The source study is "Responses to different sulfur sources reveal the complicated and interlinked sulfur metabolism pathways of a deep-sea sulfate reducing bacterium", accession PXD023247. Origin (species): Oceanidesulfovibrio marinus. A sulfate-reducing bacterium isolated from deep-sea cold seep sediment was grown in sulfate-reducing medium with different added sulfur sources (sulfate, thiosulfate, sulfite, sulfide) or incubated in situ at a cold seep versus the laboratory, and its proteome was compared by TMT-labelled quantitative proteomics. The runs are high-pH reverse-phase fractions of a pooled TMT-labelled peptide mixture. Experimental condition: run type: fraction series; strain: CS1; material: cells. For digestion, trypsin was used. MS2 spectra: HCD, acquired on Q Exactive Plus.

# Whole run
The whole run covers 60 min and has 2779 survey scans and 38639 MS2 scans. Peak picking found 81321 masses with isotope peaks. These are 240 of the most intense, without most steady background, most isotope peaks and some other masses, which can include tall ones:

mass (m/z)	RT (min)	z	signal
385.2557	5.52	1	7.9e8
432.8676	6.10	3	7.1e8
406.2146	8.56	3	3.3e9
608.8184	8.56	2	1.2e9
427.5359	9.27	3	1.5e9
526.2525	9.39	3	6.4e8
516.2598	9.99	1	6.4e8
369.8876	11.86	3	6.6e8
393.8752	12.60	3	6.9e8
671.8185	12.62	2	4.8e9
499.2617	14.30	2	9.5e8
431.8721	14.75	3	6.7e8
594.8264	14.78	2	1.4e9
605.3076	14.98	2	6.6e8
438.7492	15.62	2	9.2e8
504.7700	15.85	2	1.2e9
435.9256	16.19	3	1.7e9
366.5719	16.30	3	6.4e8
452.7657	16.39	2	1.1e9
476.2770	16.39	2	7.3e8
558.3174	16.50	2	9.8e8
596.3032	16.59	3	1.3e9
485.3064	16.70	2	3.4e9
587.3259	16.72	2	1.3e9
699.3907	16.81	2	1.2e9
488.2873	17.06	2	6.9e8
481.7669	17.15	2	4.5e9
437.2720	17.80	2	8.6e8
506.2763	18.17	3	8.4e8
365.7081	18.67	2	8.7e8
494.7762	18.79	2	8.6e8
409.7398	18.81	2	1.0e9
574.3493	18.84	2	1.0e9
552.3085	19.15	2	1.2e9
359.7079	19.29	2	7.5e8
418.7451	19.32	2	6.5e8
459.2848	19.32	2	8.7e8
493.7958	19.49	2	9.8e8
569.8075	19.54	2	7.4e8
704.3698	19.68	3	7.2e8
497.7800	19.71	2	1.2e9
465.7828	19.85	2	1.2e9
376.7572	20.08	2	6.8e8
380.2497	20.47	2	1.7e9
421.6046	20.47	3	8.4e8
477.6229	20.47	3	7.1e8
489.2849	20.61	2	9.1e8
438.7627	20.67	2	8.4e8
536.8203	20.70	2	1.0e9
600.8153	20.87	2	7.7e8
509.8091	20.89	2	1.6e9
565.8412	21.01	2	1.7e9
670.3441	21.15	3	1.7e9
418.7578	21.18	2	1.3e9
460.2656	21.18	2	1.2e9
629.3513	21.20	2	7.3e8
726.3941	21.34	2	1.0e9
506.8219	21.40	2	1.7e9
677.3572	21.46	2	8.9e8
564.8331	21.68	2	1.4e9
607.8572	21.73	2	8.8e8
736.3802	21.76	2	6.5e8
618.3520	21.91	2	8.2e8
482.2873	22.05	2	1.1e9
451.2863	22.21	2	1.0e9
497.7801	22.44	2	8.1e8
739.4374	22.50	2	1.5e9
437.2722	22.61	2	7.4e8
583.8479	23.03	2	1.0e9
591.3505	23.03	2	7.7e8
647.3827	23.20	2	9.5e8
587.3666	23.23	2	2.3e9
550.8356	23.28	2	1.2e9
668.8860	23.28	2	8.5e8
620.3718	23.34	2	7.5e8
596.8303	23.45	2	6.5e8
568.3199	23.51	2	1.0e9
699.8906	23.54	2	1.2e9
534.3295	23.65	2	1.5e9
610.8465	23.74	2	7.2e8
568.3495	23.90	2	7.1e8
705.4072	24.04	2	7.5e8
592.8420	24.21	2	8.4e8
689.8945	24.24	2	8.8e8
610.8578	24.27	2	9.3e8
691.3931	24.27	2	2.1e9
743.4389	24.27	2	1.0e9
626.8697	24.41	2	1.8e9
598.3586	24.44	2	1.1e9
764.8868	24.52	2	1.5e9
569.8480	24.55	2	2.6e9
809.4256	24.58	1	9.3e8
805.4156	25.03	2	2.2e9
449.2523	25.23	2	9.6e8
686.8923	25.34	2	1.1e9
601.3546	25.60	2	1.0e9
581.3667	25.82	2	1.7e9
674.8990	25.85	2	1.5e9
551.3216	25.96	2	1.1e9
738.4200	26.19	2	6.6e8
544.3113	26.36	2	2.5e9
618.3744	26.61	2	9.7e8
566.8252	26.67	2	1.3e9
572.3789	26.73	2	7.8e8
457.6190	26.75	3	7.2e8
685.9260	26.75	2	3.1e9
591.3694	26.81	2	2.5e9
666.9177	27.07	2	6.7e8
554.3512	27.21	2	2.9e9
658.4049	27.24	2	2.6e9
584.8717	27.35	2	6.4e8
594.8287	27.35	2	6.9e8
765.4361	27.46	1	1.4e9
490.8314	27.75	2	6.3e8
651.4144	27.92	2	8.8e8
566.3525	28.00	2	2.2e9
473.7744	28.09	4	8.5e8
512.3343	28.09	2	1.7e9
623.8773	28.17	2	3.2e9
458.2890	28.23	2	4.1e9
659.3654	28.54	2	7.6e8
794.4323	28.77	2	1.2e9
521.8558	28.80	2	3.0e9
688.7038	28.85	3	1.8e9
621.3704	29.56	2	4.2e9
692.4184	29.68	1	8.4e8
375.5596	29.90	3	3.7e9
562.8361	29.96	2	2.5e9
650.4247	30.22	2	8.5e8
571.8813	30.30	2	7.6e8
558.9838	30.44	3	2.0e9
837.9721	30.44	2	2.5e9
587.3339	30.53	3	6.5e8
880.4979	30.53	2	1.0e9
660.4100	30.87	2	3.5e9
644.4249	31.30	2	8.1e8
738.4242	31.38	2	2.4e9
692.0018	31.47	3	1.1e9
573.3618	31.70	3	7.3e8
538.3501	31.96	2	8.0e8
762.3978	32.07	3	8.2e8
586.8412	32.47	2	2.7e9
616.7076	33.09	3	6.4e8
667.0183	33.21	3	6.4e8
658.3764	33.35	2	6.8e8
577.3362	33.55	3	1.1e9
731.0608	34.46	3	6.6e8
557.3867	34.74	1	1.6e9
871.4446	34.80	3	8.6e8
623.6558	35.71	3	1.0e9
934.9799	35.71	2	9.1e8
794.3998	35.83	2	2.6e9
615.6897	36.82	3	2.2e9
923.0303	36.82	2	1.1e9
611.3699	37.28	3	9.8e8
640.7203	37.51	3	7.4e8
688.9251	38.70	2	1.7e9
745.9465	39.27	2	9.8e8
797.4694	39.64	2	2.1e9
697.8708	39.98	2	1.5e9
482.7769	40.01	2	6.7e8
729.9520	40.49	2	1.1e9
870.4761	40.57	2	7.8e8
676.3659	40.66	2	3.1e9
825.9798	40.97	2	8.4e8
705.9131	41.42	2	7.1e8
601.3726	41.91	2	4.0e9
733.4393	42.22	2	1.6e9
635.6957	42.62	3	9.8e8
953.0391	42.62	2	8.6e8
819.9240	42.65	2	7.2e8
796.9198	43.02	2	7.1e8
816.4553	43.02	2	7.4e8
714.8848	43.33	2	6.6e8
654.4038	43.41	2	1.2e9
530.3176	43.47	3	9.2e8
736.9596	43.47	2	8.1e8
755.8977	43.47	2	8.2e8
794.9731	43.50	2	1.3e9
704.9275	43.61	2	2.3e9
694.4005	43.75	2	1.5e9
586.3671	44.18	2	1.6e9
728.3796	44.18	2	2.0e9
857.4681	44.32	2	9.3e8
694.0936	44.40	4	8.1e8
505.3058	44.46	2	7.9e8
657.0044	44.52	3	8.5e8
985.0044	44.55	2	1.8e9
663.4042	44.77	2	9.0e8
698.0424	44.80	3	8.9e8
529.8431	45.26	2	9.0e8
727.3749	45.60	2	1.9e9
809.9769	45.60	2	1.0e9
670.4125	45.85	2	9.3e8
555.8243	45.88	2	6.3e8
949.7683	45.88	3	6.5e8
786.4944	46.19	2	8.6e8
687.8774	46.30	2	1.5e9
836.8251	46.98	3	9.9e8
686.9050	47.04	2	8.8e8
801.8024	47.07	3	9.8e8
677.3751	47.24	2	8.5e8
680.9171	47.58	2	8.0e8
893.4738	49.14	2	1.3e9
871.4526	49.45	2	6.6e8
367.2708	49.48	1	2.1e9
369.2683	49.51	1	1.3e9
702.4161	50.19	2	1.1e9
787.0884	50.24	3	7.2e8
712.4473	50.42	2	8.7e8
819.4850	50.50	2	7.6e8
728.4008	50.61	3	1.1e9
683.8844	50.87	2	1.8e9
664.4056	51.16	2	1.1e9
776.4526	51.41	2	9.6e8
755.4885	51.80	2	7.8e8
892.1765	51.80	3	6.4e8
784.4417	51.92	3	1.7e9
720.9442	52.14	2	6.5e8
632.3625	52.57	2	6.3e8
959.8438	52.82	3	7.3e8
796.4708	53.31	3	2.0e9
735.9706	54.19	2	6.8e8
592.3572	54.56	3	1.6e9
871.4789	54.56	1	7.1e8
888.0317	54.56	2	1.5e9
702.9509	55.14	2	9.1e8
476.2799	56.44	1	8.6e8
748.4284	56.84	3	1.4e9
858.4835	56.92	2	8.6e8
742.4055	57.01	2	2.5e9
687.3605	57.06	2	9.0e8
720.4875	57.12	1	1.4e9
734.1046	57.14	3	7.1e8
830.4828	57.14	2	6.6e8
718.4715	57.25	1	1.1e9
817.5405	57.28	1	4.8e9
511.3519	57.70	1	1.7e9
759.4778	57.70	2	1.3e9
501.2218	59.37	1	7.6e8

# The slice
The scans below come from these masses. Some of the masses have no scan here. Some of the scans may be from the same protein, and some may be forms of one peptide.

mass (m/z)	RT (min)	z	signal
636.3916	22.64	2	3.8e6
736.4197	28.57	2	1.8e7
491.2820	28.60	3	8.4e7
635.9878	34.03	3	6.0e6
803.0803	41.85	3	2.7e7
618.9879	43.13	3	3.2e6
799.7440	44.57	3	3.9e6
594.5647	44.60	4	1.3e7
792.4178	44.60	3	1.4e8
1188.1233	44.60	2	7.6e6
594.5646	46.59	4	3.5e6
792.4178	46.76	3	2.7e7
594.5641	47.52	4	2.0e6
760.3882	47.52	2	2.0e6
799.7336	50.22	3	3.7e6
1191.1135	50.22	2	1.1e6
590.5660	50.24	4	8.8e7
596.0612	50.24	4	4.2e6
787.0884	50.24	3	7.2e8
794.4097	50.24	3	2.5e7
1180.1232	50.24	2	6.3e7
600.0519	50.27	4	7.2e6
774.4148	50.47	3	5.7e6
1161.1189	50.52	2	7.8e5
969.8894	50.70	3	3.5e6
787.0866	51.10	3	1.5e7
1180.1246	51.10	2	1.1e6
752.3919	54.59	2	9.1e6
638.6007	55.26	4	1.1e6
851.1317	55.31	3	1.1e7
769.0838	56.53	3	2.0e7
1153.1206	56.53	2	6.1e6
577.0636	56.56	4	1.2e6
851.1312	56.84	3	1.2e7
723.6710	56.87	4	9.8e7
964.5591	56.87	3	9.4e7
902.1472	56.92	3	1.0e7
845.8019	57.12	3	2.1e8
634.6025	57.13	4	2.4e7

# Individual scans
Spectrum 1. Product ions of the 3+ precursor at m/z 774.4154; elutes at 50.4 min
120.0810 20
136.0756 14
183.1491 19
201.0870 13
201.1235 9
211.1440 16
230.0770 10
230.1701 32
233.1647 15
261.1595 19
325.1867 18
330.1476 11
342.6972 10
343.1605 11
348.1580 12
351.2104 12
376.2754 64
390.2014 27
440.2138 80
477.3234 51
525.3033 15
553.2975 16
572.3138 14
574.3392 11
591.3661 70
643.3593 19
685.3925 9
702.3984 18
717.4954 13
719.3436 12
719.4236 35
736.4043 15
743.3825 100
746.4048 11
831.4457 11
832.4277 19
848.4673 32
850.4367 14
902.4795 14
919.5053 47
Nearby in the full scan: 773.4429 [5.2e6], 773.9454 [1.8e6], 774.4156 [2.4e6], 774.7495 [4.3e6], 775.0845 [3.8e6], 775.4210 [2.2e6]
Proposed peptide: LFEIM(ox)SIPLNDIAEQNTK(tmt) - 99%
Interpreted peaks: 440.21 = internal PLND, 591.37 = y3, 376.28 = y1, 477.32 = y2, 919.51 = y6, 719.42 = y4, 848.47 = y5, 230.17 = cleaved tag, 390.20 = b3, 120.08 = imm F, 183.15 = internal IP-CO, 832.43 = b7-H2O, 261.16 = b2, 325.19 = internal PLN, 702.40 = y4-NH3, 211.14 = internal IP, 553.30 = internal PLNDI, 233.16 = a2, 736.40 = y11++, 850.44 = b7, 902.48 = y6-NH3, 201.09 = internal AE, 351.21 = y4-H2O++, 348.16 = internal IM(ox)S, 719.34 = b6-H2O, 343.16 = internal LND, 574.34 = y3-NH3, 330.15 = internal IM(ox)S-H2O, 831.45 = y5-NH3, 230.08 = internal ND, 201.12 = internal SI

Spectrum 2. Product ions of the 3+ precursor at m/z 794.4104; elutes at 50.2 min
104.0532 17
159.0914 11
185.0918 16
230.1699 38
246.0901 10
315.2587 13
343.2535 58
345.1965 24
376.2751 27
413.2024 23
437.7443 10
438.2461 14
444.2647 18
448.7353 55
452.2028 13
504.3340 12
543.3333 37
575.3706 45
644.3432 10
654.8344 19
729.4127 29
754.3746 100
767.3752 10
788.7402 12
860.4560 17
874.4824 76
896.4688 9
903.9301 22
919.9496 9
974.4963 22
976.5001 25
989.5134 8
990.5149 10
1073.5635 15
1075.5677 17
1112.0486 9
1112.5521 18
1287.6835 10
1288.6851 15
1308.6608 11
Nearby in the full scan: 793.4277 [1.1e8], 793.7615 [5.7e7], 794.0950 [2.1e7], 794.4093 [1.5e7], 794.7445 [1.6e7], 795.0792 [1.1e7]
Proposed peptide: (tmt)-DVVWMNVPSIDPSDAQK(tmt) with a sodium ion in place of a proton (+21.982 Da); the site is not settled - 90%
Interpreted peaks: 874.48 = y6, 575.37 = y3, 230.17 = cleaved tag, 543.33 = b3, 729.41 = b4, 376.28 = y1, 345.20 = b1, 974.50 = b6, 654.83 = y10++, 444.26 = b2, 104.05 = imm M, 860.46 = b5, 185.09 = internal PS, 1073.56 = b7, 504.33 = y2, 788.74 = parent-NH3+++, 1308.66 = y10, 159.09 = imm W, 437.74 = y6++, 246.09 = internal MN, 919.95 = y14++

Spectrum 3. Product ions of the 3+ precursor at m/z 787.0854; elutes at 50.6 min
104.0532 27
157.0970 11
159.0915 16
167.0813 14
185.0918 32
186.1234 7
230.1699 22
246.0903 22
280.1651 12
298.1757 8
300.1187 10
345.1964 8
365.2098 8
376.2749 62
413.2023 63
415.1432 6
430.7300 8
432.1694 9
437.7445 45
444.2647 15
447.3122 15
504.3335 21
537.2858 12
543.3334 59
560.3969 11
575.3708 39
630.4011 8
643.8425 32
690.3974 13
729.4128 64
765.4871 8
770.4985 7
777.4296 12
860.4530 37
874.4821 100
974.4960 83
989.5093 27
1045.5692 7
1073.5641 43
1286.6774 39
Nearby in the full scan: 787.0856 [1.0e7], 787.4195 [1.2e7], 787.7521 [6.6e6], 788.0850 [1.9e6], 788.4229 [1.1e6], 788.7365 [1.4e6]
Against scan 2, the neutral mass is about 21.97 Da lighter. Shared peaks include scan 2's b5, b6, b7, y1, y2, y3, y6 and y6++. Moved by the same mass, divided by the ion's charge: that scan's y10 to 1286.68, y10++ to 643.84.
Proposed peptide: (tmt)-DVVWMNVPSIDPSDAQK(tmt) - 99%
Interpreted peaks: 874.48 = y6, 974.50 = b6, 729.41 = b4, 413.20 = internal PSID, 376.27 = y1, 543.33 = b3, 437.74 = y6++, 1073.56 = b7, 1286.68 = y10, 575.37 = y3, 860.45 = b5, 643.84 = y10++, 185.09 = internal PS, 989.51 = y7, 104.05 = imm M, 230.17 = cleaved tag, 246.09 = internal MN, 504.33 = y2, 159.09 = imm W, 444.26 = b2, 167.08 = internal PS-H2O, 690.40 = y4, 777.43 = y5, 280.17 = internal PSI-H2O, 157.10 = internal PS-CO, 300.12 = internal DPS, 432.17 = internal WMN, 345.20 = b1, 298.18 = internal PSI, 1045.57 = a7, 415.14 = internal DPSD

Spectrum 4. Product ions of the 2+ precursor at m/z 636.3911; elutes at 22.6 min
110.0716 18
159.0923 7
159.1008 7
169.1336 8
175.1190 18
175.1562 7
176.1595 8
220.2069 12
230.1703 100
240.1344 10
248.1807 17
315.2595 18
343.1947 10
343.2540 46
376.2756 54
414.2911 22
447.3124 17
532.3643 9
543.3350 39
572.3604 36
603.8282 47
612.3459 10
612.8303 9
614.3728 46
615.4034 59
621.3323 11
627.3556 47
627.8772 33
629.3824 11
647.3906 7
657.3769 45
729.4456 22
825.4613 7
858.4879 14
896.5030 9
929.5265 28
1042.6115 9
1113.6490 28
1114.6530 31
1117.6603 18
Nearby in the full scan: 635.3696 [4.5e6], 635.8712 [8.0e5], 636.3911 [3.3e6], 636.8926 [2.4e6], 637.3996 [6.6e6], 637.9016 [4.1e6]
Proposed peptide: (tmt)-LAENPAAK(tmt) - 99%
Interpreted peaks: 230.17 = cleaved tag, 615.40 = y4, 376.28 = y1, 343.25 = b1, 657.38 = b4, 543.34 = b3, 627.88 = parent-NH3++, 929.53 = y7, 729.45 = y5, 414.29 = b2, 315.26 = a1, 447.31 = y2, 858.49 = y6, 629.38 = a4, 240.13 = internal PAA, 896.50 = b7, 825.46 = b6

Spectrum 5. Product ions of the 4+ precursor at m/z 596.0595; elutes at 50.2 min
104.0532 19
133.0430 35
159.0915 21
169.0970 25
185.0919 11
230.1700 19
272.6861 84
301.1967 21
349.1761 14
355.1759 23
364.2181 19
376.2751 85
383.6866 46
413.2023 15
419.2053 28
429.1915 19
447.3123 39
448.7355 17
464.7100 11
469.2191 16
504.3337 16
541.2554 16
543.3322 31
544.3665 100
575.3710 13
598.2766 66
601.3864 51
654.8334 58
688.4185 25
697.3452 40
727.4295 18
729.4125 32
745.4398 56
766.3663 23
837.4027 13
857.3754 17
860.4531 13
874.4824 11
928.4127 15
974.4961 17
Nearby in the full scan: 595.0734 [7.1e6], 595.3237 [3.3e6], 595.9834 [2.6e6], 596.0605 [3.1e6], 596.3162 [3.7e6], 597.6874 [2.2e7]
Same neutral mass as scan 2, at another charge and at about the same time. Recurring here: that scan's b4, b5, b6, y1, y2, y3, y6 and y10++.
Proposed peptide: (tmt)-DVVWMNVPSIDPSDAQK(tmt), carrying a sodium ion in place of a proton (+21.982 Da) at an undetermined site - 90%
Interpreted peaks: 376.28 = y1, 654.83 = y10++, 729.41 = b4, 543.33 = b3, 159.09 = imm W, 104.05 = imm M, 230.17 = cleaved tag, 974.50 = b6, 504.33 = y2, 860.45 = b5, 575.37 = y3, 874.48 = y6

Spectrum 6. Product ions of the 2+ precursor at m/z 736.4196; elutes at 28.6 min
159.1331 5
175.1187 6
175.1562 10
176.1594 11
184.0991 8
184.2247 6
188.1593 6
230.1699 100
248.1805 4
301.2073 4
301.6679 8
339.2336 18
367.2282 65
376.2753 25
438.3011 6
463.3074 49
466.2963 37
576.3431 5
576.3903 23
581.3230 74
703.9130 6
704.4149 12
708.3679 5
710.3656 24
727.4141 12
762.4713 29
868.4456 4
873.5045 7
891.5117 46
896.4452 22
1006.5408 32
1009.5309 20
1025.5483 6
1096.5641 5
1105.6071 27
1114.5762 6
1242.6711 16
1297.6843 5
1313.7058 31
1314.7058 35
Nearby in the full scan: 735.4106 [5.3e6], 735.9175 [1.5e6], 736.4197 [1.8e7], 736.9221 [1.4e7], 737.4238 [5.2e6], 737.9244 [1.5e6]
Proposed peptide: (tmt)-HVDEWISK(tmt) - 99%
Interpreted peaks: 230.17 = cleaved tag, 581.32 = b3, 367.23 = b1, 463.31 = y2, 891.51 = y5, 466.30 = b2, 1006.54 = y6, 762.47 = y4, 1105.61 = y7, 376.28 = y1, 710.37 = b4, 576.39 = y3, 896.45 = b5, 1009.53 = b6, 339.23 = a1, 727.41 = parent-H2O++, 873.50 = y5-H2O, 438.30 = a2, 1096.56 = b7, 868.45 = a5

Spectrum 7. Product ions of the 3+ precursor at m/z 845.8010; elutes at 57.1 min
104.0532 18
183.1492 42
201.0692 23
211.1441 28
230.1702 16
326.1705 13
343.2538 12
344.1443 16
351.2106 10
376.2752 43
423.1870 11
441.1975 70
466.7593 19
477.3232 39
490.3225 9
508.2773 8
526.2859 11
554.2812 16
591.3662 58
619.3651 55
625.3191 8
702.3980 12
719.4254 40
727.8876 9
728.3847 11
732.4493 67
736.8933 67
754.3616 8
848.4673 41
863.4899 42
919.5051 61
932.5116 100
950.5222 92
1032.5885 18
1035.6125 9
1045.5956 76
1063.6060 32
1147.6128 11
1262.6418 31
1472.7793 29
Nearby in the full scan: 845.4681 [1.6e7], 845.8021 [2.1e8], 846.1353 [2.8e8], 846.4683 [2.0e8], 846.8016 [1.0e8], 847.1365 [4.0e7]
Against scan 1, the neutral mass is about 214.16 Da heavier. Recurring here: scan 1's y1, y2, y3, y4, y5 and y6.
Proposed peptide: (tmt)-LFEIMSIPLN(deam)DIAEQNTK(tmt) - 98%
Interpreted peaks: 932.51 = b6-H2O, 950.52 = b6, 1045.60 = b7-H2O, 441.20 = internal PLN(deam)D, 736.89 = y11++, 732.45 = b4, 919.51 = y6, 591.37 = y3, 619.37 = b3, 376.28 = y1, 863.49 = b5, 183.15 = internal IP-CO, 848.47 = y5, 719.43 = y4, 477.32 = y2, 1063.61 = b7, 1262.64 = y9, 1472.78 = y11, 211.14 = internal IP, 104.05 = imm M, 1032.59 = y7, 554.28 = internal PLN(deam)DI, 344.14 = internal LN(deam)D, 230.17 = cleaved tag, 326.17 = internal PLN(deam), 702.40 = y4-NH3, 343.25 = b1, 1147.61 = y8, 728.38 = y11-NH3++, 351.21 = y4-H2O++, 1035.61 = a7, 727.89 = y11-H2O++, 490.32 = b2, 625.32 = internal PLN(deam)DIA

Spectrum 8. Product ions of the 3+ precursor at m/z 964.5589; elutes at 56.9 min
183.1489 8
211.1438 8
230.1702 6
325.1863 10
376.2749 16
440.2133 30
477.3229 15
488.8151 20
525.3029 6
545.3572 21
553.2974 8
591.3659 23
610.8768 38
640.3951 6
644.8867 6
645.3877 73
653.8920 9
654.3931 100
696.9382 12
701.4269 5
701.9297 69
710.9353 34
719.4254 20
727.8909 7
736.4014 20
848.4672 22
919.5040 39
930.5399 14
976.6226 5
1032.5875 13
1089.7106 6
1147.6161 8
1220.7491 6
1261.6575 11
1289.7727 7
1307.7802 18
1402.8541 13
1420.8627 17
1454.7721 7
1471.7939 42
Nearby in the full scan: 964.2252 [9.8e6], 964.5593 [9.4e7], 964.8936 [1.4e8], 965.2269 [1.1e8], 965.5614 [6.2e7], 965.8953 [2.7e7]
Relative to scan 7, the neutral mass is about 356.27 Da heavier. Recurring here: scan 7's y1, y2, y3, y4, y5, y6, y7 and y8.
Proposed peptide: (tmt)-K(tmt)LFEIMSIPLNDIAEQNTK(tmt) - 99%
Interpreted peaks: 654.39 = b7++, 645.39 = b7-H2O++, 701.93 = b8-H2O++, 1471.79 = y11, 919.50 = y6, 610.88 = b6++, 710.94 = b8++, 440.21 = internal PLND, 591.37 = y3, 848.47 = y5, 545.36 = b5++, 488.82 = b4++, 719.43 = y4, 736.40 = y11++, 1307.78 = b7, 1420.86 = b8, 376.27 = y1, 477.32 = y2, 930.54 = b12++, 1402.85 = b8-H2O, 1032.59 = y7, 1261.66 = y9, 325.19 = internal PLN, 211.14 = internal IP, 183.15 = internal IP-CO, 1147.62 = y8, 553.30 = internal PLNDI, 727.89 = y11-NH3++, 1289.77 = b7-H2O, 1454.77 = y11-NH3, 230.17 = cleaved tag, 1089.71 = b5, 1220.75 = b6, 976.62 = b4

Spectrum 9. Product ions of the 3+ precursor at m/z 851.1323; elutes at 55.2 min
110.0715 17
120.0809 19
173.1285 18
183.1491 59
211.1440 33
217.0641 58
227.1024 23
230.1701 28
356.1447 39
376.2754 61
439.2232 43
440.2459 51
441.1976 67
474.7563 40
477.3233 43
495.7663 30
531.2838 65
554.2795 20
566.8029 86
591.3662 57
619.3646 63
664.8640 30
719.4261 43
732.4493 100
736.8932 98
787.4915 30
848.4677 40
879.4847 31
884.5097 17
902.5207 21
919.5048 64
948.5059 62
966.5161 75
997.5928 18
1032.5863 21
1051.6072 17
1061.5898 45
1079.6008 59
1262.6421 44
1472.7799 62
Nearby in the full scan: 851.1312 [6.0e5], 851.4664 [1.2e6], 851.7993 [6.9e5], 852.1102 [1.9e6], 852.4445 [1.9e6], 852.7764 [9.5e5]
Relative to scan 7, the neutral mass is about 15.99 Da heavier. Recurring here: scan 7's y3, y4, y5, y6, y7, y9, y11 and y11++. Moved by the same mass: that scan's b5 to 879.48, b6 to 966.52, b7 to 1079.60.
Proposed peptide: (tmt)-LFEIM(ox)SIPLN(deam)DIAEQNTK(tmt) - 98%
Interpreted peaks: 732.45 = b4, 736.89 = y11++, 966.52 = b6, 441.20 = internal PLN(deam)D, 919.50 = y6, 619.36 = b3, 948.51 = b6-H2O, 1472.78 = y11, 376.28 = y1, 1079.60 = b7, 183.15 = internal IP-CO, 591.37 = y3, 1061.59 = b7-H2O, 1262.64 = y9, 719.43 = y4, 477.32 = y2, 848.47 = y5, 211.14 = internal IP, 879.48 = b5, 230.17 = cleaved tag, 902.52 = b6-CH4SO, 1032.59 = y7, 554.28 = internal PLN(deam)DI, 120.08 = imm F, 1051.61 = a7

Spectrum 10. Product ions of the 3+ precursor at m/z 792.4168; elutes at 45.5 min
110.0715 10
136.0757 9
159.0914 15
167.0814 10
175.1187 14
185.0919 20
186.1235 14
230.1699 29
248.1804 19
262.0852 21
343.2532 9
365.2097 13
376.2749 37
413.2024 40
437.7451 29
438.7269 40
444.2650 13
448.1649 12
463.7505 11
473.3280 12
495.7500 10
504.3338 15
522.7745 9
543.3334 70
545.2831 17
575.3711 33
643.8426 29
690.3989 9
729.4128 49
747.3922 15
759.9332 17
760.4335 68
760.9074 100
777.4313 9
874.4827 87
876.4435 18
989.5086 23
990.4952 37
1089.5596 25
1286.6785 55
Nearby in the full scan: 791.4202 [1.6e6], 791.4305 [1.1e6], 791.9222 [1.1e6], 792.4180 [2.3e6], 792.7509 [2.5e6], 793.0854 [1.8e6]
Against scan 3, the neutral mass is about 15.99 Da heavier. Shared peaks include scan 3's y3, y4, y5, y6, y6++, y7, y10 and y10++. Shifted by that mass: scan 3's b5 to 876.44, b6 to 990.50, b7 to 1089.56.
Proposed peptide: (tmt)-DVVWM(ox)NVPSIDPSDAQK(tmt) - 99%
Interpreted peaks: 874.48 = y6, 543.33 = b3, 1286.68 = y10, 729.41 = b4, 413.20 = internal PSID, 990.50 = b6, 376.27 = y1, 575.37 = y3, 230.17 = cleaved tag, 643.84 = y10++, 437.75 = y6++, 1089.56 = b7, 989.51 = y7, 262.09 = internal M(ox)N, 185.09 = internal PS, 876.44 = b5, 504.33 = y2, 159.09 = imm W, 444.27 = b2, 448.16 = internal WM(ox)N, 167.08 = internal PS-H2O, 690.40 = y4, 777.43 = y5

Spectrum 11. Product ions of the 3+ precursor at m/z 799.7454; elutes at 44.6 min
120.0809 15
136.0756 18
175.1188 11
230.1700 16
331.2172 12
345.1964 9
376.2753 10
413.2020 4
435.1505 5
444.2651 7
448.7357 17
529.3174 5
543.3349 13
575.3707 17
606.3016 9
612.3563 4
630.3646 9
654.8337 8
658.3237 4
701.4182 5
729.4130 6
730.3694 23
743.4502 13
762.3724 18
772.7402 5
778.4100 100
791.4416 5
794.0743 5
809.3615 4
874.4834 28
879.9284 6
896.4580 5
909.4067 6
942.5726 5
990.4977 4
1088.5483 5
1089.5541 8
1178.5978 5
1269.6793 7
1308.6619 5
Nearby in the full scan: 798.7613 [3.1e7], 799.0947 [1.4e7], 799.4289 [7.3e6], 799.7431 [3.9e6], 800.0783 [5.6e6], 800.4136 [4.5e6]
Relative to scan 2, this peptide measures about 16.01 Da heavier. Recurring here: scan 2's b2, b3, b4, y1, y3, y6, y10 and y10++. Shifted by that mass: scan 2's b6 to 990.50, b7 to 1089.55.
Proposed peptide: (tmt)-DVVWM(ox)NVPSIDPSDAQK(tmt) with a sodium ion in place of a proton (+21.982 Da) (unlocalised) - 90%
Interpreted peaks: 778.41 = parent-CH4SO+++, 874.48 = y6, 575.37 = y3, 230.17 = cleaved tag, 543.33 = b3, 376.28 = y1, 345.20 = b1, 606.30 = y9++, 1089.55 = b7, 654.83 = y10++, 444.27 = b2, 729.41 = b4, 794.07 = parent-NH3+++, 701.42 = a4, 1308.66 = y10, 990.50 = b6

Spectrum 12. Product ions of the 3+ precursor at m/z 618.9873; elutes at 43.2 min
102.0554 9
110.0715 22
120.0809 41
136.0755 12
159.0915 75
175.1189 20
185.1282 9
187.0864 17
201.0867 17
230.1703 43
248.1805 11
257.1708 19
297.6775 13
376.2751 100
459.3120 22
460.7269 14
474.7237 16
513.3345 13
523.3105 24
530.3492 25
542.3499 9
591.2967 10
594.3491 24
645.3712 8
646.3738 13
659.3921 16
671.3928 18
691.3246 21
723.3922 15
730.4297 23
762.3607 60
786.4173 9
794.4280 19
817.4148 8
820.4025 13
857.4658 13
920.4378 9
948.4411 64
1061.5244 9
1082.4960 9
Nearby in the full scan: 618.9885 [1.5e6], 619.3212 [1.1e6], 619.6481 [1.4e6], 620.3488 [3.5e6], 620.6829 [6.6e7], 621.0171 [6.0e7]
Proposed peptide: (tmt)-QW(diox)DAWIAEAM(ox)K(tmt) - 85%; or anything else - 15%
Interpreted peaks: 376.28 = y1, 159.09 = imm W, 948.44 = b5, 762.36 = b4, 230.17 = cleaved tag, 530.35 = y3-CH4SO, 523.31 = y2, 594.35 = y3, 730.43 = y5-CH4SO, 459.31 = y2-CH4SO, 691.32 = b3, 794.43 = y5, 201.09 = internal AE, 659.39 = y4-CH4SO, 723.39 = y4, 297.68 = y3++, 1061.52 = b6, 102.06 = imm E, 185.13 = internal IA

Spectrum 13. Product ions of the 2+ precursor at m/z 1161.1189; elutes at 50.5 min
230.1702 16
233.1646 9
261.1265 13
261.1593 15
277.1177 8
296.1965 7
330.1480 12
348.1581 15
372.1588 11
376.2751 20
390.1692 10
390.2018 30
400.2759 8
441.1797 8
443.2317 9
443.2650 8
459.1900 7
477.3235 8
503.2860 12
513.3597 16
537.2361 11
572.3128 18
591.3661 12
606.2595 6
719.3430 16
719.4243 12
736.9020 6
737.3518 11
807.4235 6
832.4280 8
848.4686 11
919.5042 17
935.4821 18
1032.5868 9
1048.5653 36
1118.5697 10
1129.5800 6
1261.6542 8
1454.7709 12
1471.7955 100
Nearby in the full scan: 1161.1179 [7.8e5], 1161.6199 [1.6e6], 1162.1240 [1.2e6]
The same neutral mass as scan 1, in a different charge state and at about the same time. The peaks in common include scan 1's b2, b3, y1, y2, y3, y4, y5 and y6.
Proposed peptide: LFEIM(ox)SIPLNDIAEQNTK(tmt) - 99%
Interpreted peaks: 1471.80 = y11, 390.20 = b3, 376.28 = y1, 919.50 = y6, 719.34 = b6-H2O, 230.17 = cleaved tag, 261.16 = b2, 348.16 = internal IM(ox)S, 261.13 = internal IM(ox), 330.15 = internal IM(ox)S-H2O, 591.37 = y3, 1454.77 = y11-NH3, 719.42 = y4, 503.29 = b4, 372.16 = internal EIM(ox)-H2O, 848.47 = y5, 537.24 = internal FEIM(ox), 737.35 = b6, 390.17 = internal EIM(ox), 1032.59 = y7, 233.16 = a2, 1261.65 = y9, 477.32 = y2, 277.12 = internal FE, 832.43 = b7-H2O

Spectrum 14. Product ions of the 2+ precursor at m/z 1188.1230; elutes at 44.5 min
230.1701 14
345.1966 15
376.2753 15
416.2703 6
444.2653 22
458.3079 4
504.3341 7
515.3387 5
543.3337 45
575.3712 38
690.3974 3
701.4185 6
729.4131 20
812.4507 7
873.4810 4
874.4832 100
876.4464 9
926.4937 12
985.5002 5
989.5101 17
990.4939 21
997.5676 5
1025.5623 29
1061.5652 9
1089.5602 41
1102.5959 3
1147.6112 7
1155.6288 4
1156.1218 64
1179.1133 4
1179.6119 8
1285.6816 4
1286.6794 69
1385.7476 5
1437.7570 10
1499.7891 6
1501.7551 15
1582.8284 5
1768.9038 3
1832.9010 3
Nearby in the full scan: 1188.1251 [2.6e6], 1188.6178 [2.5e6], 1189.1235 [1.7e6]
The same neutral mass as scan 10, in a different charge state. Shared peaks include scan 10's b7, y1, y2, y3, y4, y6, y7 and y10.
Proposed peptide: (tmt)-DVVWM(ox)NVPSIDPSDAQK(tmt) - 99%
Interpreted peaks: 874.48 = y6, 1286.68 = y10, 1156.12 = parent-CH4SO++, 543.33 = b3, 1089.56 = b7, 575.37 = y3, 1025.56 = b7-CH4SO, 444.27 = b2, 990.49 = b6, 729.41 = b4, 989.51 = y7, 376.28 = y1, 1501.76 = b11, 345.20 = b1, 230.17 = cleaved tag, 926.49 = b6-CH4SO, 1437.76 = b11-CH4SO, 876.45 = b5, 1061.57 = a7, 1179.61 = parent-NH3++, 812.45 = b5-CH4SO, 504.33 = y2, 1499.79 = y12, 416.27 = a2, 701.42 = a4, 515.34 = a3, 1385.75 = y11, 1582.83 = y13-CH4SO, 1179.11 = parent-H2O++, 1102.60 = y8, 1768.90 = y14-CH4SO, 1832.90 = y14, 690.40 = y4

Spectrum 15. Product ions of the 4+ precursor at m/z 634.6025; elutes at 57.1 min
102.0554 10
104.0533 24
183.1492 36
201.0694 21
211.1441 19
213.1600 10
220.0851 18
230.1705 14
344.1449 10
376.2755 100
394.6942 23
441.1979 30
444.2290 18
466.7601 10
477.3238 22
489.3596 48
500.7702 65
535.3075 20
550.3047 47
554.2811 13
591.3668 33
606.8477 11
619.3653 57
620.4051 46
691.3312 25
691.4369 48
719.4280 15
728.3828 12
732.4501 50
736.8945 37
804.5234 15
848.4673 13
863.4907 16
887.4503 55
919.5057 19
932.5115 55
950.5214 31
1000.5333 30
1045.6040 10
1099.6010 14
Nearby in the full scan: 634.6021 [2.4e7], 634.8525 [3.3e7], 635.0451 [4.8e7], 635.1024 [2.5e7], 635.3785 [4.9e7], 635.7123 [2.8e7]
Same neutral mass as scan 7, in a different charge state and at about the same time. Recurring here: scan 7's b6, y1, y2, y3, y4, y5, y6 and y11++.
Proposed peptide: (tmt)-LFEIMSIPLN(deam)DIAEQNTK(tmt) - 85%; or (tmt)-LFEIMSIPLNDIAEQNTK(tmt) as its M+1 isotope - 5%
Interpreted peaks, assuming the first: 376.28 = y1, 619.37 = b3, 932.51 = b6-H2O, 732.45 = b4, 736.89 = y11++, 183.15 = internal IP-CO, 591.37 = y3, 950.52 = b6, 441.20 = internal PLN(deam)D, 104.05 = imm M, 477.32 = y2, 211.14 = internal IP, 919.51 = y6, 863.49 = b5, 719.43 = y4, 230.17 = cleaved tag, 554.28 = internal PLN(deam)DI, 848.47 = y5, 728.38 = y11-NH3++, 344.14 = internal LN(deam)D, 1045.60 = b7-H2O, 102.06 = imm E

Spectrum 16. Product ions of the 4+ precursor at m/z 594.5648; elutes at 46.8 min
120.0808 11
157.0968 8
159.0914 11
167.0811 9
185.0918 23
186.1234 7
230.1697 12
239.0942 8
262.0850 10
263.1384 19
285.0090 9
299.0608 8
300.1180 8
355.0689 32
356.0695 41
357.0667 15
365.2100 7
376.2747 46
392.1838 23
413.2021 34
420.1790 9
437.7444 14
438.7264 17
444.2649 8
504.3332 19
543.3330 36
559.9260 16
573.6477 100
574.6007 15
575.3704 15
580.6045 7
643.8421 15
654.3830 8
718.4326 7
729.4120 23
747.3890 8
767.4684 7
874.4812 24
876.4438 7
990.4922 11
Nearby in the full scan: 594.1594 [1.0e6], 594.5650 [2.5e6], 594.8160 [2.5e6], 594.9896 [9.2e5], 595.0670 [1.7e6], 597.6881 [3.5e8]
The same neutral mass as scan 14, in a different charge state, but 2 min later. Recurring here: scan 14's b3, b4, b5, b6, y1, y2, y3 and y6.
Proposed peptide: (tmt)-DVVWM(ox)NVPSIDPSDAQK(tmt) - 99%
Interpreted peaks: 376.27 = y1, 543.33 = b3, 413.20 = internal PSID, 874.48 = y6, 729.41 = b4, 504.33 = y2, 643.84 = y10++, 575.37 = y3, 437.74 = y6++, 230.17 = cleaved tag, 159.09 = imm W, 990.49 = b6, 300.12 = internal DPS, 444.26 = b2, 876.44 = b5

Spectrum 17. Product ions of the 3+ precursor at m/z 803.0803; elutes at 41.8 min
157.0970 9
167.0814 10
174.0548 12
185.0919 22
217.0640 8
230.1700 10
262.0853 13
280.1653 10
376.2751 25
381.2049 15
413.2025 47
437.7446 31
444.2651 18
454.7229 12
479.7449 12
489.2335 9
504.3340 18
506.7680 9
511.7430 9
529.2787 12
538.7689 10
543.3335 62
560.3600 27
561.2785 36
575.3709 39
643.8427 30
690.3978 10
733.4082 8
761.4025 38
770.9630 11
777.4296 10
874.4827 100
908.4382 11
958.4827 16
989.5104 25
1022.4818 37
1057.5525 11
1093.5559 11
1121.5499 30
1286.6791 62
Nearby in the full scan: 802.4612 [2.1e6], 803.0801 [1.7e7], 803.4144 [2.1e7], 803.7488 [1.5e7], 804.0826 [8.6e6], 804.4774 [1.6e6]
Compared with scan 14, the neutral mass is about 31.99 Da heavier. Shared peaks include scan 14's b3, y1, y2, y3, y4, y6, y7 and y10. Moved by the same mass: that scan's b4 to 761.40, b5 to 908.44, b6 to 1022.48, b7 to 1121.55.
Proposed peptide: (tmt)-DVVW(diox)M(ox)NVPSIDPSDAQK(tmt) - 90%
Interpreted peaks: 874.48 = y6, 1286.68 = y10, 543.33 = b3, 413.20 = internal PSID, 575.37 = y3, 761.40 = b4, 1022.48 = b6, 437.74 = y6++, 643.84 = y10++, 1121.55 = b7, 989.51 = y7, 376.28 = y1, 185.09 = internal PS, 444.27 = b2, 504.33 = y2, 958.48 = b6-CH4SO, 262.09 = internal M(ox)N, 908.44 = b5, 1057.55 = b7-CH4SO, 1093.56 = a7, 230.17 = cleaved tag, 690.40 = y4, 777.43 = y5, 167.08 = internal PS-H2O, 157.10 = internal PS-CO, 733.41 = a4

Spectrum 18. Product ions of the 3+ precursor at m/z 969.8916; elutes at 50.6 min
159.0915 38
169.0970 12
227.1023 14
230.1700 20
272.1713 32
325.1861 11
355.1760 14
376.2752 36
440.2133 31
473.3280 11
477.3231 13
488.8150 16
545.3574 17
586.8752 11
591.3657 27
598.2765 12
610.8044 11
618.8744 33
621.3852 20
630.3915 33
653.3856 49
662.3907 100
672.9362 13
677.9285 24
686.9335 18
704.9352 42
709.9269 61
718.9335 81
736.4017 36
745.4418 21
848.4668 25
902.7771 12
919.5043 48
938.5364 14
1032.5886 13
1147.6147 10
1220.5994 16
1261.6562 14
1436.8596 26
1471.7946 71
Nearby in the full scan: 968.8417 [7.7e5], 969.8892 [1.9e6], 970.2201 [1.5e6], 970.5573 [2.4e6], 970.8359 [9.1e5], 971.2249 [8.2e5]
Relative to scan 8, this peptide measures about 16.00 Da heavier. The peaks in common include that scan's y3, y5, y6, y7, y8, y9, y11 and y11++. Moved by the same mass, divided by the ion's charge: that scan's b6++ to 618.87, b7++ to 662.39, b8 to 1436.86, b8++ to 718.93, b12++ to 938.54.
Proposed peptide: (tmt)-K(tmt)LFEIM(ox)SIPLNDIAEQNTK(tmt) - 99%
Interpreted peaks: 662.39 = b7++, 718.93 = b8++, 1471.79 = y11, 709.93 = b8-H2O++, 653.39 = b7-H2O++, 919.50 = y6, 376.28 = y1, 736.40 = y11++, 618.87 = b6++, 440.21 = internal PLND, 591.37 = y3, 1436.86 = b8, 848.47 = y5, 230.17 = cleaved tag, 545.36 = b5++, 488.82 = b4++, 1261.66 = y9, 938.54 = b12++, 477.32 = y2, 1032.59 = y7, 325.19 = internal PLN, 1147.61 = y8

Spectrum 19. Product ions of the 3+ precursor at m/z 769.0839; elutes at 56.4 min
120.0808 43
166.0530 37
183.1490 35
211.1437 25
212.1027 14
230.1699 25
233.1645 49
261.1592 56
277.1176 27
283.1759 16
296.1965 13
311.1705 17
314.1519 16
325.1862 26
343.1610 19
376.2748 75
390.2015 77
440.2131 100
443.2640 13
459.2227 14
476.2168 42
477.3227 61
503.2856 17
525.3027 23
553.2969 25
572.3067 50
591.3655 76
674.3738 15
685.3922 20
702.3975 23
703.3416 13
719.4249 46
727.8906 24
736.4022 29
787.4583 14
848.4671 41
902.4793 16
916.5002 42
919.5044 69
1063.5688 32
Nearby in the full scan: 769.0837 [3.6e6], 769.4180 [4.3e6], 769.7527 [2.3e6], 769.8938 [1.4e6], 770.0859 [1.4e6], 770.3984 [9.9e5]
Relative to scan 13, this peptide measures about 15.99 Da lighter. The peaks in common include scan 13's b3, b4, y1, y2, y3, y4, y5 and y6.
Proposed peptide: LFEIMSIPLNDIAEQNTK(tmt) - 99%
Interpreted peaks: 440.21 = internal PLND, 390.20 = b3, 591.37 = y3, 376.27 = y1, 919.50 = y6, 477.32 = y2, 261.16 = b2, 233.16 = a2, 719.42 = y4, 120.08 = imm F, 848.47 = y5, 183.15 = internal IP-CO, 736.40 = y11++, 277.12 = internal FE, 325.19 = internal PLN, 211.14 = internal IP, 553.30 = internal PLNDI, 230.17 = cleaved tag, 727.89 = y11-NH3++, 702.40 = y4-NH3, 343.16 = internal LND, 503.29 = b4, 902.48 = y6-NH3, 703.34 = b6-H2O

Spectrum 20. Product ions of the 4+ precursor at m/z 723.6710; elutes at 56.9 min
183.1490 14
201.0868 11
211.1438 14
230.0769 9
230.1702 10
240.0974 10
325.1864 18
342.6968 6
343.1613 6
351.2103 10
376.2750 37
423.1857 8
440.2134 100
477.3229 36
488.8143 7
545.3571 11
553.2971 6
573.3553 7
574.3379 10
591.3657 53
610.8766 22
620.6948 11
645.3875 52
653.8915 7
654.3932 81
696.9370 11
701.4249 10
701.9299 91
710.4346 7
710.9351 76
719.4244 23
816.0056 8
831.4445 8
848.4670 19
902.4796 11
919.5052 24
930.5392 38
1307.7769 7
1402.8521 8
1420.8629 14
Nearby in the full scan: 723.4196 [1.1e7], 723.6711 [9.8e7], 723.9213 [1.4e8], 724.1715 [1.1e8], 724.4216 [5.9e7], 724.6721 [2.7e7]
Same neutral mass as scan 8, in a different charge state and at about the same time. Shared peaks include that scan's b8++, b12++, y1, y2, y3, y4, y5 and y6.
Proposed peptide: (tmt)-K(tmt)LFEIMSIPLNDIAEQNTK(tmt) - 99%
Interpreted peaks: 440.21 = internal PLND, 701.93 = b8-H2O++, 654.39 = b7++, 710.94 = b8++, 591.37 = y3, 645.39 = b7-H2O++, 930.54 = b12++, 376.28 = y1, 477.32 = y2, 919.51 = y6, 719.42 = y4, 610.88 = b6++, 848.47 = y5, 325.19 = internal PLN, 183.15 = internal IP-CO, 211.14 = internal IP, 1420.86 = b8, 545.36 = b5++, 902.48 = y6-NH3, 201.09 = internal AE, 574.34 = y3-NH3, 230.17 = cleaved tag, 351.21 = y4-H2O++, 230.08 = internal ND, 1402.85 = b8-H2O, 816.01 = b10++, 831.44 = y5-NH3, 573.36 = y3-H2O, 1307.78 = b7, 488.81 = b4++, 553.30 = internal PLNDI, 343.16 = internal LND

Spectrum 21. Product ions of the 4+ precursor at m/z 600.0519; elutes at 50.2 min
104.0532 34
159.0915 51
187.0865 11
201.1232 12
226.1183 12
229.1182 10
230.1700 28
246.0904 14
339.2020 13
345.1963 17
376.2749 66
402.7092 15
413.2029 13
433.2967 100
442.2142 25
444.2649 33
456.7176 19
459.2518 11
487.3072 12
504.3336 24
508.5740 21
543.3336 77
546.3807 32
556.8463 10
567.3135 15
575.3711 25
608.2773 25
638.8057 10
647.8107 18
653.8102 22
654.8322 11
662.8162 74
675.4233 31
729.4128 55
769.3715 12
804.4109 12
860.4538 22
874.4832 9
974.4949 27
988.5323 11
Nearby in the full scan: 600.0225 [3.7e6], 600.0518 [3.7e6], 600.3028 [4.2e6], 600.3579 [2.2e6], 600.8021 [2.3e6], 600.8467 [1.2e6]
Relative to scan 3, this peptide measures about 37.94 Da heavier. Recurring here: that scan's b3, b4, b5, b6, y1, y2, y3 and y6. Shifted by that mass, divided by the ion's charge: that scan's y10++ to 662.82.
Proposed peptide: (tmt)-DVVWMNVPSIDPSDAQK(tmt), carrying a calcium ion in place of two protons (+37.947 Da) at an undetermined site - 90%
Interpreted peaks: 543.33 = b3, 662.82 = y10++, 376.27 = y1, 729.41 = b4, 159.09 = imm W, 104.05 = imm M, 444.26 = b2, 230.17 = cleaved tag, 974.49 = b6, 575.37 = y3, 442.21 = internal MNVP, 504.33 = y2, 653.81 = y10-H2O++, 860.45 = b5, 345.20 = b1, 246.09 = internal MN, 769.37 = y12++, 487.31 = y2-NH3, 201.12 = internal SI, 874.48 = y6

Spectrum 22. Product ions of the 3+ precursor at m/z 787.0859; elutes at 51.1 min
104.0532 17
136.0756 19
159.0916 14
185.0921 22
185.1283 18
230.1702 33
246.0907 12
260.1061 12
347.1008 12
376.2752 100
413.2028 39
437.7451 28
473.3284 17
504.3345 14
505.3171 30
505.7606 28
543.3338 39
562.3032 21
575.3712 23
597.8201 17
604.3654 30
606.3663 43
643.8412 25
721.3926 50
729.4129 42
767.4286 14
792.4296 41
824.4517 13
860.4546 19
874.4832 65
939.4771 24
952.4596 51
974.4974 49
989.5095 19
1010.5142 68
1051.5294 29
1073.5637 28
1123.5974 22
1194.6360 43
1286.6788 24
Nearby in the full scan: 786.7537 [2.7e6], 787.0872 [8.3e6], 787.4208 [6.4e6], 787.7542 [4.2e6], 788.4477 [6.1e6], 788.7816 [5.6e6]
Same precursor as scan 3. The peaks in common include scan 3's y1, y2, y3, y6, y6++, y7, y10 and y10++.
Proposed peptide: (tmt)-DVVWMNVPSIDPSDAQK(tmt) - 99%
Interpreted peaks: 376.28 = y1, 874.48 = y6, 974.50 = b6, 729.41 = b4, 413.20 = internal PSID, 543.33 = b3, 230.17 = cleaved tag, 1073.56 = b7, 437.75 = y6++, 643.84 = y10++, 1286.68 = y10, 575.37 = y3, 185.09 = internal PS, 860.45 = b5, 989.51 = y7, 104.05 = imm M, 159.09 = imm W, 504.33 = y2, 246.09 = internal MN
Likely interfering peptide: (tmt)-VFQYGDAIAIVC(cam)ADTEK(tmt), charge 3, m/z 786.75; its peaks: 505.32 = y2, 604.37 = b3, 606.37 = y3, 721.39 = y4, 767.43 = b4, 792.43 = y5, 824.45 = b5, 939.48 = b6, 952.46 = y6, 1010.51 = b7, 1051.53 = y7, 1123.60 = b8, 1194.64 = b9

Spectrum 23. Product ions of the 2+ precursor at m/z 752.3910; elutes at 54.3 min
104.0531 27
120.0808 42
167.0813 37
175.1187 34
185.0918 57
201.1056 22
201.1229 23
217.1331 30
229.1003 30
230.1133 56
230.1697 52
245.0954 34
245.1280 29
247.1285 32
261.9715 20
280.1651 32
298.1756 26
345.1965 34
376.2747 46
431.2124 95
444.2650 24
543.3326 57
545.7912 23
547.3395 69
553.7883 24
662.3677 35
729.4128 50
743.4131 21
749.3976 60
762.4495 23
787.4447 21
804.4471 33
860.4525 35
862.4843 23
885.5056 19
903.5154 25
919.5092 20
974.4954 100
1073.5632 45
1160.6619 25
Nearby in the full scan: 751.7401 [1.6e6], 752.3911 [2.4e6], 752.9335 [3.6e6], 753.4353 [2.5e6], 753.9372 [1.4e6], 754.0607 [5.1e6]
Compared with scan 3, the neutral mass is about 855.47 Da lighter. Recurring here: that scan's b1, b2, b3, b4, b5, b6 and b7. Moved by the same mass: that scan's y10 to 431.21 (y4 here).
Proposed peptide: (tmt)-DVVWMNVPSID - 99%
Interpreted peaks: 974.50 = b6, 431.21 = y4, 543.33 = b3, 230.17 = cleaved tag, 729.41 = b4, 1073.56 = b7, 860.45 = b5, 345.20 = b1, 247.13 = y2, 280.17 = internal PSI-H2O, 104.05 = imm M, 298.18 = internal PSI, 444.27 = b2

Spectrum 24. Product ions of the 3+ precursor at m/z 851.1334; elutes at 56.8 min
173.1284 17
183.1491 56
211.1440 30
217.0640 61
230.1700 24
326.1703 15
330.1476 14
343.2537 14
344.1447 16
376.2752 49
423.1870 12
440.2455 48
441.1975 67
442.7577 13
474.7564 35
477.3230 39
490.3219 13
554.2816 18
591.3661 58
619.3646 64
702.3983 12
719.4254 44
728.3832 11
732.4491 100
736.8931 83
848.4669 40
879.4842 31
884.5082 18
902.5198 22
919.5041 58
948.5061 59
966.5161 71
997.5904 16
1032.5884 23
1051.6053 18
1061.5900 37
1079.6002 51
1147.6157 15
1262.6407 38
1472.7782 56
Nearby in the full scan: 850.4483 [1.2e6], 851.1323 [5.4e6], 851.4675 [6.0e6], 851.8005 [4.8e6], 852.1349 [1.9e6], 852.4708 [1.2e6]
Same precursor as scan 9, but 2 min later. The peaks in common include that scan's y3, y4, y5, y6, y7, y9, y11 and y11++.
Proposed peptide: (tmt)-LFEIM(ox)SIPLN(deam)DIAEQNTK(tmt) - 99%
Interpreted peaks: 732.45 = b4, 736.89 = y11++, 966.52 = b6, 441.20 = internal PLN(deam)D, 619.36 = b3, 948.51 = b6-H2O, 919.50 = y6, 591.37 = y3, 183.15 = internal IP-CO, 1472.78 = y11, 1079.60 = b7, 376.28 = y1, 719.43 = y4, 848.47 = y5, 477.32 = y2, 1262.64 = y9, 1061.59 = b7-H2O, 879.48 = b5, 211.14 = internal IP, 230.17 = cleaved tag, 1032.59 = y7, 902.52 = b6-CH4SO, 1051.61 = a7, 554.28 = internal PLN(deam)DI, 344.14 = internal LN(deam)D, 326.17 = internal PLN(deam), 1147.62 = y8, 343.25 = b1, 490.32 = b2, 702.40 = y4-NH3, 728.38 = y11-NH3++

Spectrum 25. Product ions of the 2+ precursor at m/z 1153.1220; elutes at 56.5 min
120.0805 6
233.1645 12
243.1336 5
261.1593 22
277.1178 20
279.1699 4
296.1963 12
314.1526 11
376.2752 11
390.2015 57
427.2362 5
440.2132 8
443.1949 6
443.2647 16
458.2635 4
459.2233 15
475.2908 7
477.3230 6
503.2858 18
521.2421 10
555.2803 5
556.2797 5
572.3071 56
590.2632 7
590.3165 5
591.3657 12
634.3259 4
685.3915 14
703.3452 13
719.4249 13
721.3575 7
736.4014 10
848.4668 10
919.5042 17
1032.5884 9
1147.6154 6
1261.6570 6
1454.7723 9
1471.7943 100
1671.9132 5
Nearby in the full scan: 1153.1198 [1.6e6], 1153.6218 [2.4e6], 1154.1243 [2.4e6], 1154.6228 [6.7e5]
The same neutral mass as scan 19, in a different charge state and at about the same time. Shared peaks include scan 19's b4, y1, y2, y3, y4, y5, y6 and y11++.
Proposed peptide: LFEIMSIPLNDIAEQNTK(tmt) - 99%
Interpreted peaks: 1471.79 = y11, 390.20 = b3, 261.16 = b2, 277.12 = internal FE, 503.29 = b4, 919.50 = y6, 719.42 = y4, 703.35 = b6-H2O, 591.37 = y3, 233.16 = a2, 376.28 = y1, 848.47 = y5, 521.24 = internal FEIM, 736.40 = y11++, 1454.77 = y11-NH3, 1032.59 = y7, 440.21 = internal PLND, 721.36 = b6, 475.29 = a4, 477.32 = y2, 120.08 = imm F, 1261.66 = y9, 1147.62 = y8, 1671.91 = y13, 243.13 = internal EI, 634.33 = b5

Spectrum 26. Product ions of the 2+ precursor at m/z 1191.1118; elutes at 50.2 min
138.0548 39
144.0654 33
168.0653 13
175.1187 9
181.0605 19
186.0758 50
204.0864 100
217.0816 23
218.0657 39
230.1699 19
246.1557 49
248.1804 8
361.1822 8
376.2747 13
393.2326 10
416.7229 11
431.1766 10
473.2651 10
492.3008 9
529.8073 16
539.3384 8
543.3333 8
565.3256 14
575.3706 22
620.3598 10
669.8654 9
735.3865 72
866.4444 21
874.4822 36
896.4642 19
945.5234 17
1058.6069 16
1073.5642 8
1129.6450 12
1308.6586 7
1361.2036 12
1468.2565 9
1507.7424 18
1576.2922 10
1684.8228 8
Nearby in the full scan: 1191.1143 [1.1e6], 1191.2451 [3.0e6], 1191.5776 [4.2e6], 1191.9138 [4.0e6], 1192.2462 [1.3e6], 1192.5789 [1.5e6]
Proposed peptide: (tmt)-DVVWMNVPSIDPSDAQK(tmt) with a sodium ion in place of a proton (+21.982 Da) (unlocalised) - 40%; or anything else - 60%
Interpreted peaks: 874.48 = y6, 575.37 = y3, 230.17 = cleaved tag, 1507.74 = b11, 376.27 = y1, 543.33 = b3, 1073.56 = b7, 1308.66 = y10

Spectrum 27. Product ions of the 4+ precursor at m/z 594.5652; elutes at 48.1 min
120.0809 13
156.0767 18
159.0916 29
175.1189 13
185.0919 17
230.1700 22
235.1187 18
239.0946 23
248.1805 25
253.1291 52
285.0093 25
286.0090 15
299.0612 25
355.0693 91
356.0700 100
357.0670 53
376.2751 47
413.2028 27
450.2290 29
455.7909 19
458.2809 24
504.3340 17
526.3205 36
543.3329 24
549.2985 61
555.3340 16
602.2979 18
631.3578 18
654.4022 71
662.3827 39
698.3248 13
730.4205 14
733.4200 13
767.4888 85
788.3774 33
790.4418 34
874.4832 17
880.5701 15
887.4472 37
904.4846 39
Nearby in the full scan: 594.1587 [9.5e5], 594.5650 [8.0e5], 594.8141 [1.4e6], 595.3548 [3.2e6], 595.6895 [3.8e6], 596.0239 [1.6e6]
Same neutral mass as scan 14, in a different charge state, but 4 min later. The peaks in common include that scan's b3, y1, y2 and y6.
Proposed peptide: (tmt)-DVVWM(ox)NVPSIDPSDAQK(tmt) - 90%
Interpreted peaks: 376.28 = y1, 159.09 = imm W, 543.33 = b3, 230.17 = cleaved tag, 874.48 = y6, 504.33 = y2

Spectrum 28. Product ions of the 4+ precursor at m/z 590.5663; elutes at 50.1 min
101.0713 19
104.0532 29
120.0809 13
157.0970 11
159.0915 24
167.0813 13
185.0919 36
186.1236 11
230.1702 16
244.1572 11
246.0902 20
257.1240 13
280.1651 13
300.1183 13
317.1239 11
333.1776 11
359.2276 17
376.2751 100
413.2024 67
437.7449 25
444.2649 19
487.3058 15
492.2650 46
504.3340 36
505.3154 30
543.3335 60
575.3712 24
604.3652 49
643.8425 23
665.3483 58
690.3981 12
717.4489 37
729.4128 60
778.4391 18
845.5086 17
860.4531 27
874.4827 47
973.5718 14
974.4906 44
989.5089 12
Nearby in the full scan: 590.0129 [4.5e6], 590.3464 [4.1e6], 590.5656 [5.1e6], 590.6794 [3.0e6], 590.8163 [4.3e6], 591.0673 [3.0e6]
The same neutral mass as scan 22, in a different charge state. Recurring here: that scan's b6, y1, y2, y3, y6, y6++, y7 and y10++.
Proposed peptide: (tmt)-DVVWMNVPSIDPSDAQK(tmt) - 99%
Interpreted peaks: 376.28 = y1, 413.20 = internal PSID, 543.33 = b3, 729.41 = b4, 874.48 = y6, 974.49 = b6, 504.33 = y2, 185.09 = internal PS, 104.05 = imm M, 860.45 = b5, 437.74 = y6++, 575.37 = y3, 159.09 = imm W, 643.84 = y10++, 246.09 = internal MN, 444.26 = b2, 101.07 = imm Q, 230.17 = cleaved tag, 487.31 = y2-NH3, 300.12 = internal DPS, 167.08 = internal PS-H2O, 690.40 = y4, 989.51 = y7, 157.10 = internal PS-CO, 244.16 = y2-NH3++

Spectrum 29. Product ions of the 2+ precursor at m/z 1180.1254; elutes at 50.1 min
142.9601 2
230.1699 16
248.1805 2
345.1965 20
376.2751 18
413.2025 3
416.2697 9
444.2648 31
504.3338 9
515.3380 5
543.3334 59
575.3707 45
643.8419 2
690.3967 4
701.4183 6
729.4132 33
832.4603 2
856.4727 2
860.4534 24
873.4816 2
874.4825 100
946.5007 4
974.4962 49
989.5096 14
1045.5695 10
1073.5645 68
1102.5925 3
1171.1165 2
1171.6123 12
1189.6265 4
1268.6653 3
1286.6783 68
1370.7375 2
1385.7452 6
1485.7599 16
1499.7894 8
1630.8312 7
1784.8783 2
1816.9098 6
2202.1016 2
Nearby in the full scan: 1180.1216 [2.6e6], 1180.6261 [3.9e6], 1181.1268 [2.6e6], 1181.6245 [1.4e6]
The same neutral mass as scan 28, in a different charge state and at about the same time. The peaks in common include that scan's b6, y1, y2, y3, y4, y6, y7 and y10++.
Proposed peptide: (tmt)-DVVWMNVPSIDPSDAQK(tmt) - 99%
Interpreted peaks: 874.48 = y6, 1073.56 = b7, 1286.68 = y10, 543.33 = b3, 974.50 = b6, 575.37 = y3, 729.41 = b4, 444.26 = b2, 860.45 = b5, 345.20 = b1, 376.28 = y1, 230.17 = cleaved tag, 1485.76 = b11, 989.51 = y7, 1171.61 = parent-NH3++, 1045.57 = a7, 504.33 = y2, 416.27 = a2, 1499.79 = y12, 1630.83 = y13, 701.42 = a4, 1385.75 = y11, 1816.91 = y14, 515.34 = a3, 946.50 = a6, 690.40 = y4, 1189.63 = y9, 413.20 = internal PSID, 1268.67 = y10-H2O, 1102.59 = y8, 1370.74 = b10, 856.47 = y6-H2O, 1171.12 = parent-H2O++, 1784.88 = b14, 643.84 = y10++, 832.46 = a5

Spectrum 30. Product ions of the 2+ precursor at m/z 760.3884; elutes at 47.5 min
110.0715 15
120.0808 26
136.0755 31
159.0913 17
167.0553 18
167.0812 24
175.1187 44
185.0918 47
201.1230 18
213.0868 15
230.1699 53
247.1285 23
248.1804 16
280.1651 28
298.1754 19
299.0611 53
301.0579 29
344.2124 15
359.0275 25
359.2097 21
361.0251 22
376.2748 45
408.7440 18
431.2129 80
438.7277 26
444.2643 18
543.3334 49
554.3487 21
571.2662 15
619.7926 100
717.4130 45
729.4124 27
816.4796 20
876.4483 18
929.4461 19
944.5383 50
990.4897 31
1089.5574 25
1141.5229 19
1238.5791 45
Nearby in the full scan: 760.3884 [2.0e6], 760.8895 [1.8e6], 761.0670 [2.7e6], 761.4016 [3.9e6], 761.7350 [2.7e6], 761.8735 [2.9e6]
Against scan 23, the neutral mass is about 15.99 Da heavier. Shared peaks include scan 23's b2, b3, b4, y2 and y4. Moved by the same mass: scan 23's b5 to 876.45, b6 to 990.49, b7 to 1089.56.
Proposed peptide: (tmt)-DVVWM(ox)NVPSID - 99%
Interpreted peaks: 431.21 = y4, 230.17 = cleaved tag, 543.33 = b3, 990.49 = b6, 280.17 = internal PSI-H2O, 729.41 = b4, 1089.56 = b7, 247.13 = y2, 298.18 = internal PSI, 876.45 = b5, 444.26 = b2, 159.09 = imm W

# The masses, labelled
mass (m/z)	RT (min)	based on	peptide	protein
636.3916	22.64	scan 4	(tmt)-LAENPAAK(tmt)	proX
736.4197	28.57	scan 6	(tmt)-HVDEWISK(tmt)	proX
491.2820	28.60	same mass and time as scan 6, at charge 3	(tmt)-HVDEWISK(tmt)	proX
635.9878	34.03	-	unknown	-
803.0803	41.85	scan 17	(tmt)-DVVW(diox)M(ox)NVPSIDPSDAQK(tmt)	proX
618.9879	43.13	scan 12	(tmt)-QW(diox)DAWIAEAM(ox)K(tmt)	proX
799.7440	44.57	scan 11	(tmt)-DVVWM(ox)NVPSIDPSDAQK(tmt), carrying a sodium ion in place of a proton (+21.982 Da) at an undetermined site	proX
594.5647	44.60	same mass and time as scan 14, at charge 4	(tmt)-DVVWM(ox)NVPSIDPSDAQK(tmt)	proX
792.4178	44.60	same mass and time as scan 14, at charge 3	(tmt)-DVVWM(ox)NVPSIDPSDAQK(tmt)	proX
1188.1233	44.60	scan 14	(tmt)-DVVWM(ox)NVPSIDPSDAQK(tmt)	proX
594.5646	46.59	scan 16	(tmt)-DVVWM(ox)NVPSIDPSDAQK(tmt)	proX
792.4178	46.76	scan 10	(tmt)-DVVWM(ox)NVPSIDPSDAQK(tmt)	proX
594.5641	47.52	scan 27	(tmt)-DVVWM(ox)NVPSIDPSDAQK(tmt)	proX
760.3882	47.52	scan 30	(tmt)-DVVWM(ox)NVPSID	proX
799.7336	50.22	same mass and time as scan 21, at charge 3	(tmt)-DVVWMNVPSIDPSDAQK(tmt) with a calcium ion in place of two protons (+37.947 Da) (unlocalised)	proX
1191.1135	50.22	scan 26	(tmt)-DVVWMNVPSIDPSDAQK(tmt) with a sodium ion in place of a proton (+21.982 Da); the site is not settled (only a guess)	proX, if the peptide is right
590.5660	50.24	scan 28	(tmt)-DVVWMNVPSIDPSDAQK(tmt)	proX
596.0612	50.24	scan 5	(tmt)-DVVWMNVPSIDPSDAQK(tmt) + a sodium ion in place of a proton (+21.982 Da) (site open)	proX
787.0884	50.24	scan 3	(tmt)-DVVWMNVPSIDPSDAQK(tmt)	proX
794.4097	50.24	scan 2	(tmt)-DVVWMNVPSIDPSDAQK(tmt) plus a sodium ion in place of a proton (+21.982 Da), site not determined	proX
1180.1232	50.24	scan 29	(tmt)-DVVWMNVPSIDPSDAQK(tmt)	proX
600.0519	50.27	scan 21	(tmt)-DVVWMNVPSIDPSDAQK(tmt) with a calcium ion in place of two protons (+37.947 Da); the site is not settled	proX
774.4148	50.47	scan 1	LFEIM(ox)SIPLNDIAEQNTK(tmt)	proX
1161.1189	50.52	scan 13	LFEIM(ox)SIPLNDIAEQNTK(tmt)	proX
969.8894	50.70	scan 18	(tmt)-K(tmt)LFEIM(ox)SIPLNDIAEQNTK(tmt)	proX
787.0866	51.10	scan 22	(tmt)-DVVWMNVPSIDPSDAQK(tmt)	proX
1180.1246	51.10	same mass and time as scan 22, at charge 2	(tmt)-DVVWMNVPSIDPSDAQK(tmt)	proX
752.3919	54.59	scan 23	(tmt)-DVVWMNVPSID	proX
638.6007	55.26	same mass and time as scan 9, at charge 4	(tmt)-LFEIM(ox)SIPLN(deam)DIAEQNTK(tmt)	proX
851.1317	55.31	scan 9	(tmt)-LFEIM(ox)SIPLN(deam)DIAEQNTK(tmt)	proX
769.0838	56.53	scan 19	LFEIMSIPLNDIAEQNTK(tmt)	proX
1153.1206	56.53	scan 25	LFEIMSIPLNDIAEQNTK(tmt)	proX
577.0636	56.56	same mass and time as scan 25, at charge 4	LFEIMSIPLNDIAEQNTK(tmt)	proX
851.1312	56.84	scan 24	(tmt)-LFEIM(ox)SIPLN(deam)DIAEQNTK(tmt)	proX
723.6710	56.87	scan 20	(tmt)-K(tmt)LFEIMSIPLNDIAEQNTK(tmt)	proX
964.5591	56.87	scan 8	(tmt)-K(tmt)LFEIMSIPLNDIAEQNTK(tmt)	proX
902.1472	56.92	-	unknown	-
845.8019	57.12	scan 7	(tmt)-LFEIMSIPLN(deam)DIAEQNTK(tmt)	proX
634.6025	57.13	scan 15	(tmt)-LFEIMSIPLN(deam)DIAEQNTK(tmt)	proX

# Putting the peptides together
- Scans 1, 2, 3, 4, 5, 6, 7, 8, 9, 10, 11, 12, 13, 14, 15, 16, 17, 18, 19, 20, 21, 22, 23, 24, 25, 27, 28, 29 and 30: 7 peptides of Glycine betaine/L-proline ABC transporter substrate-binding protein ProX (proX, A0A6P1ZF96). These scans cover residues 226-242, 279-305, 319-326 and 330-340 of its 343 residues. Scan 26 may belong here too.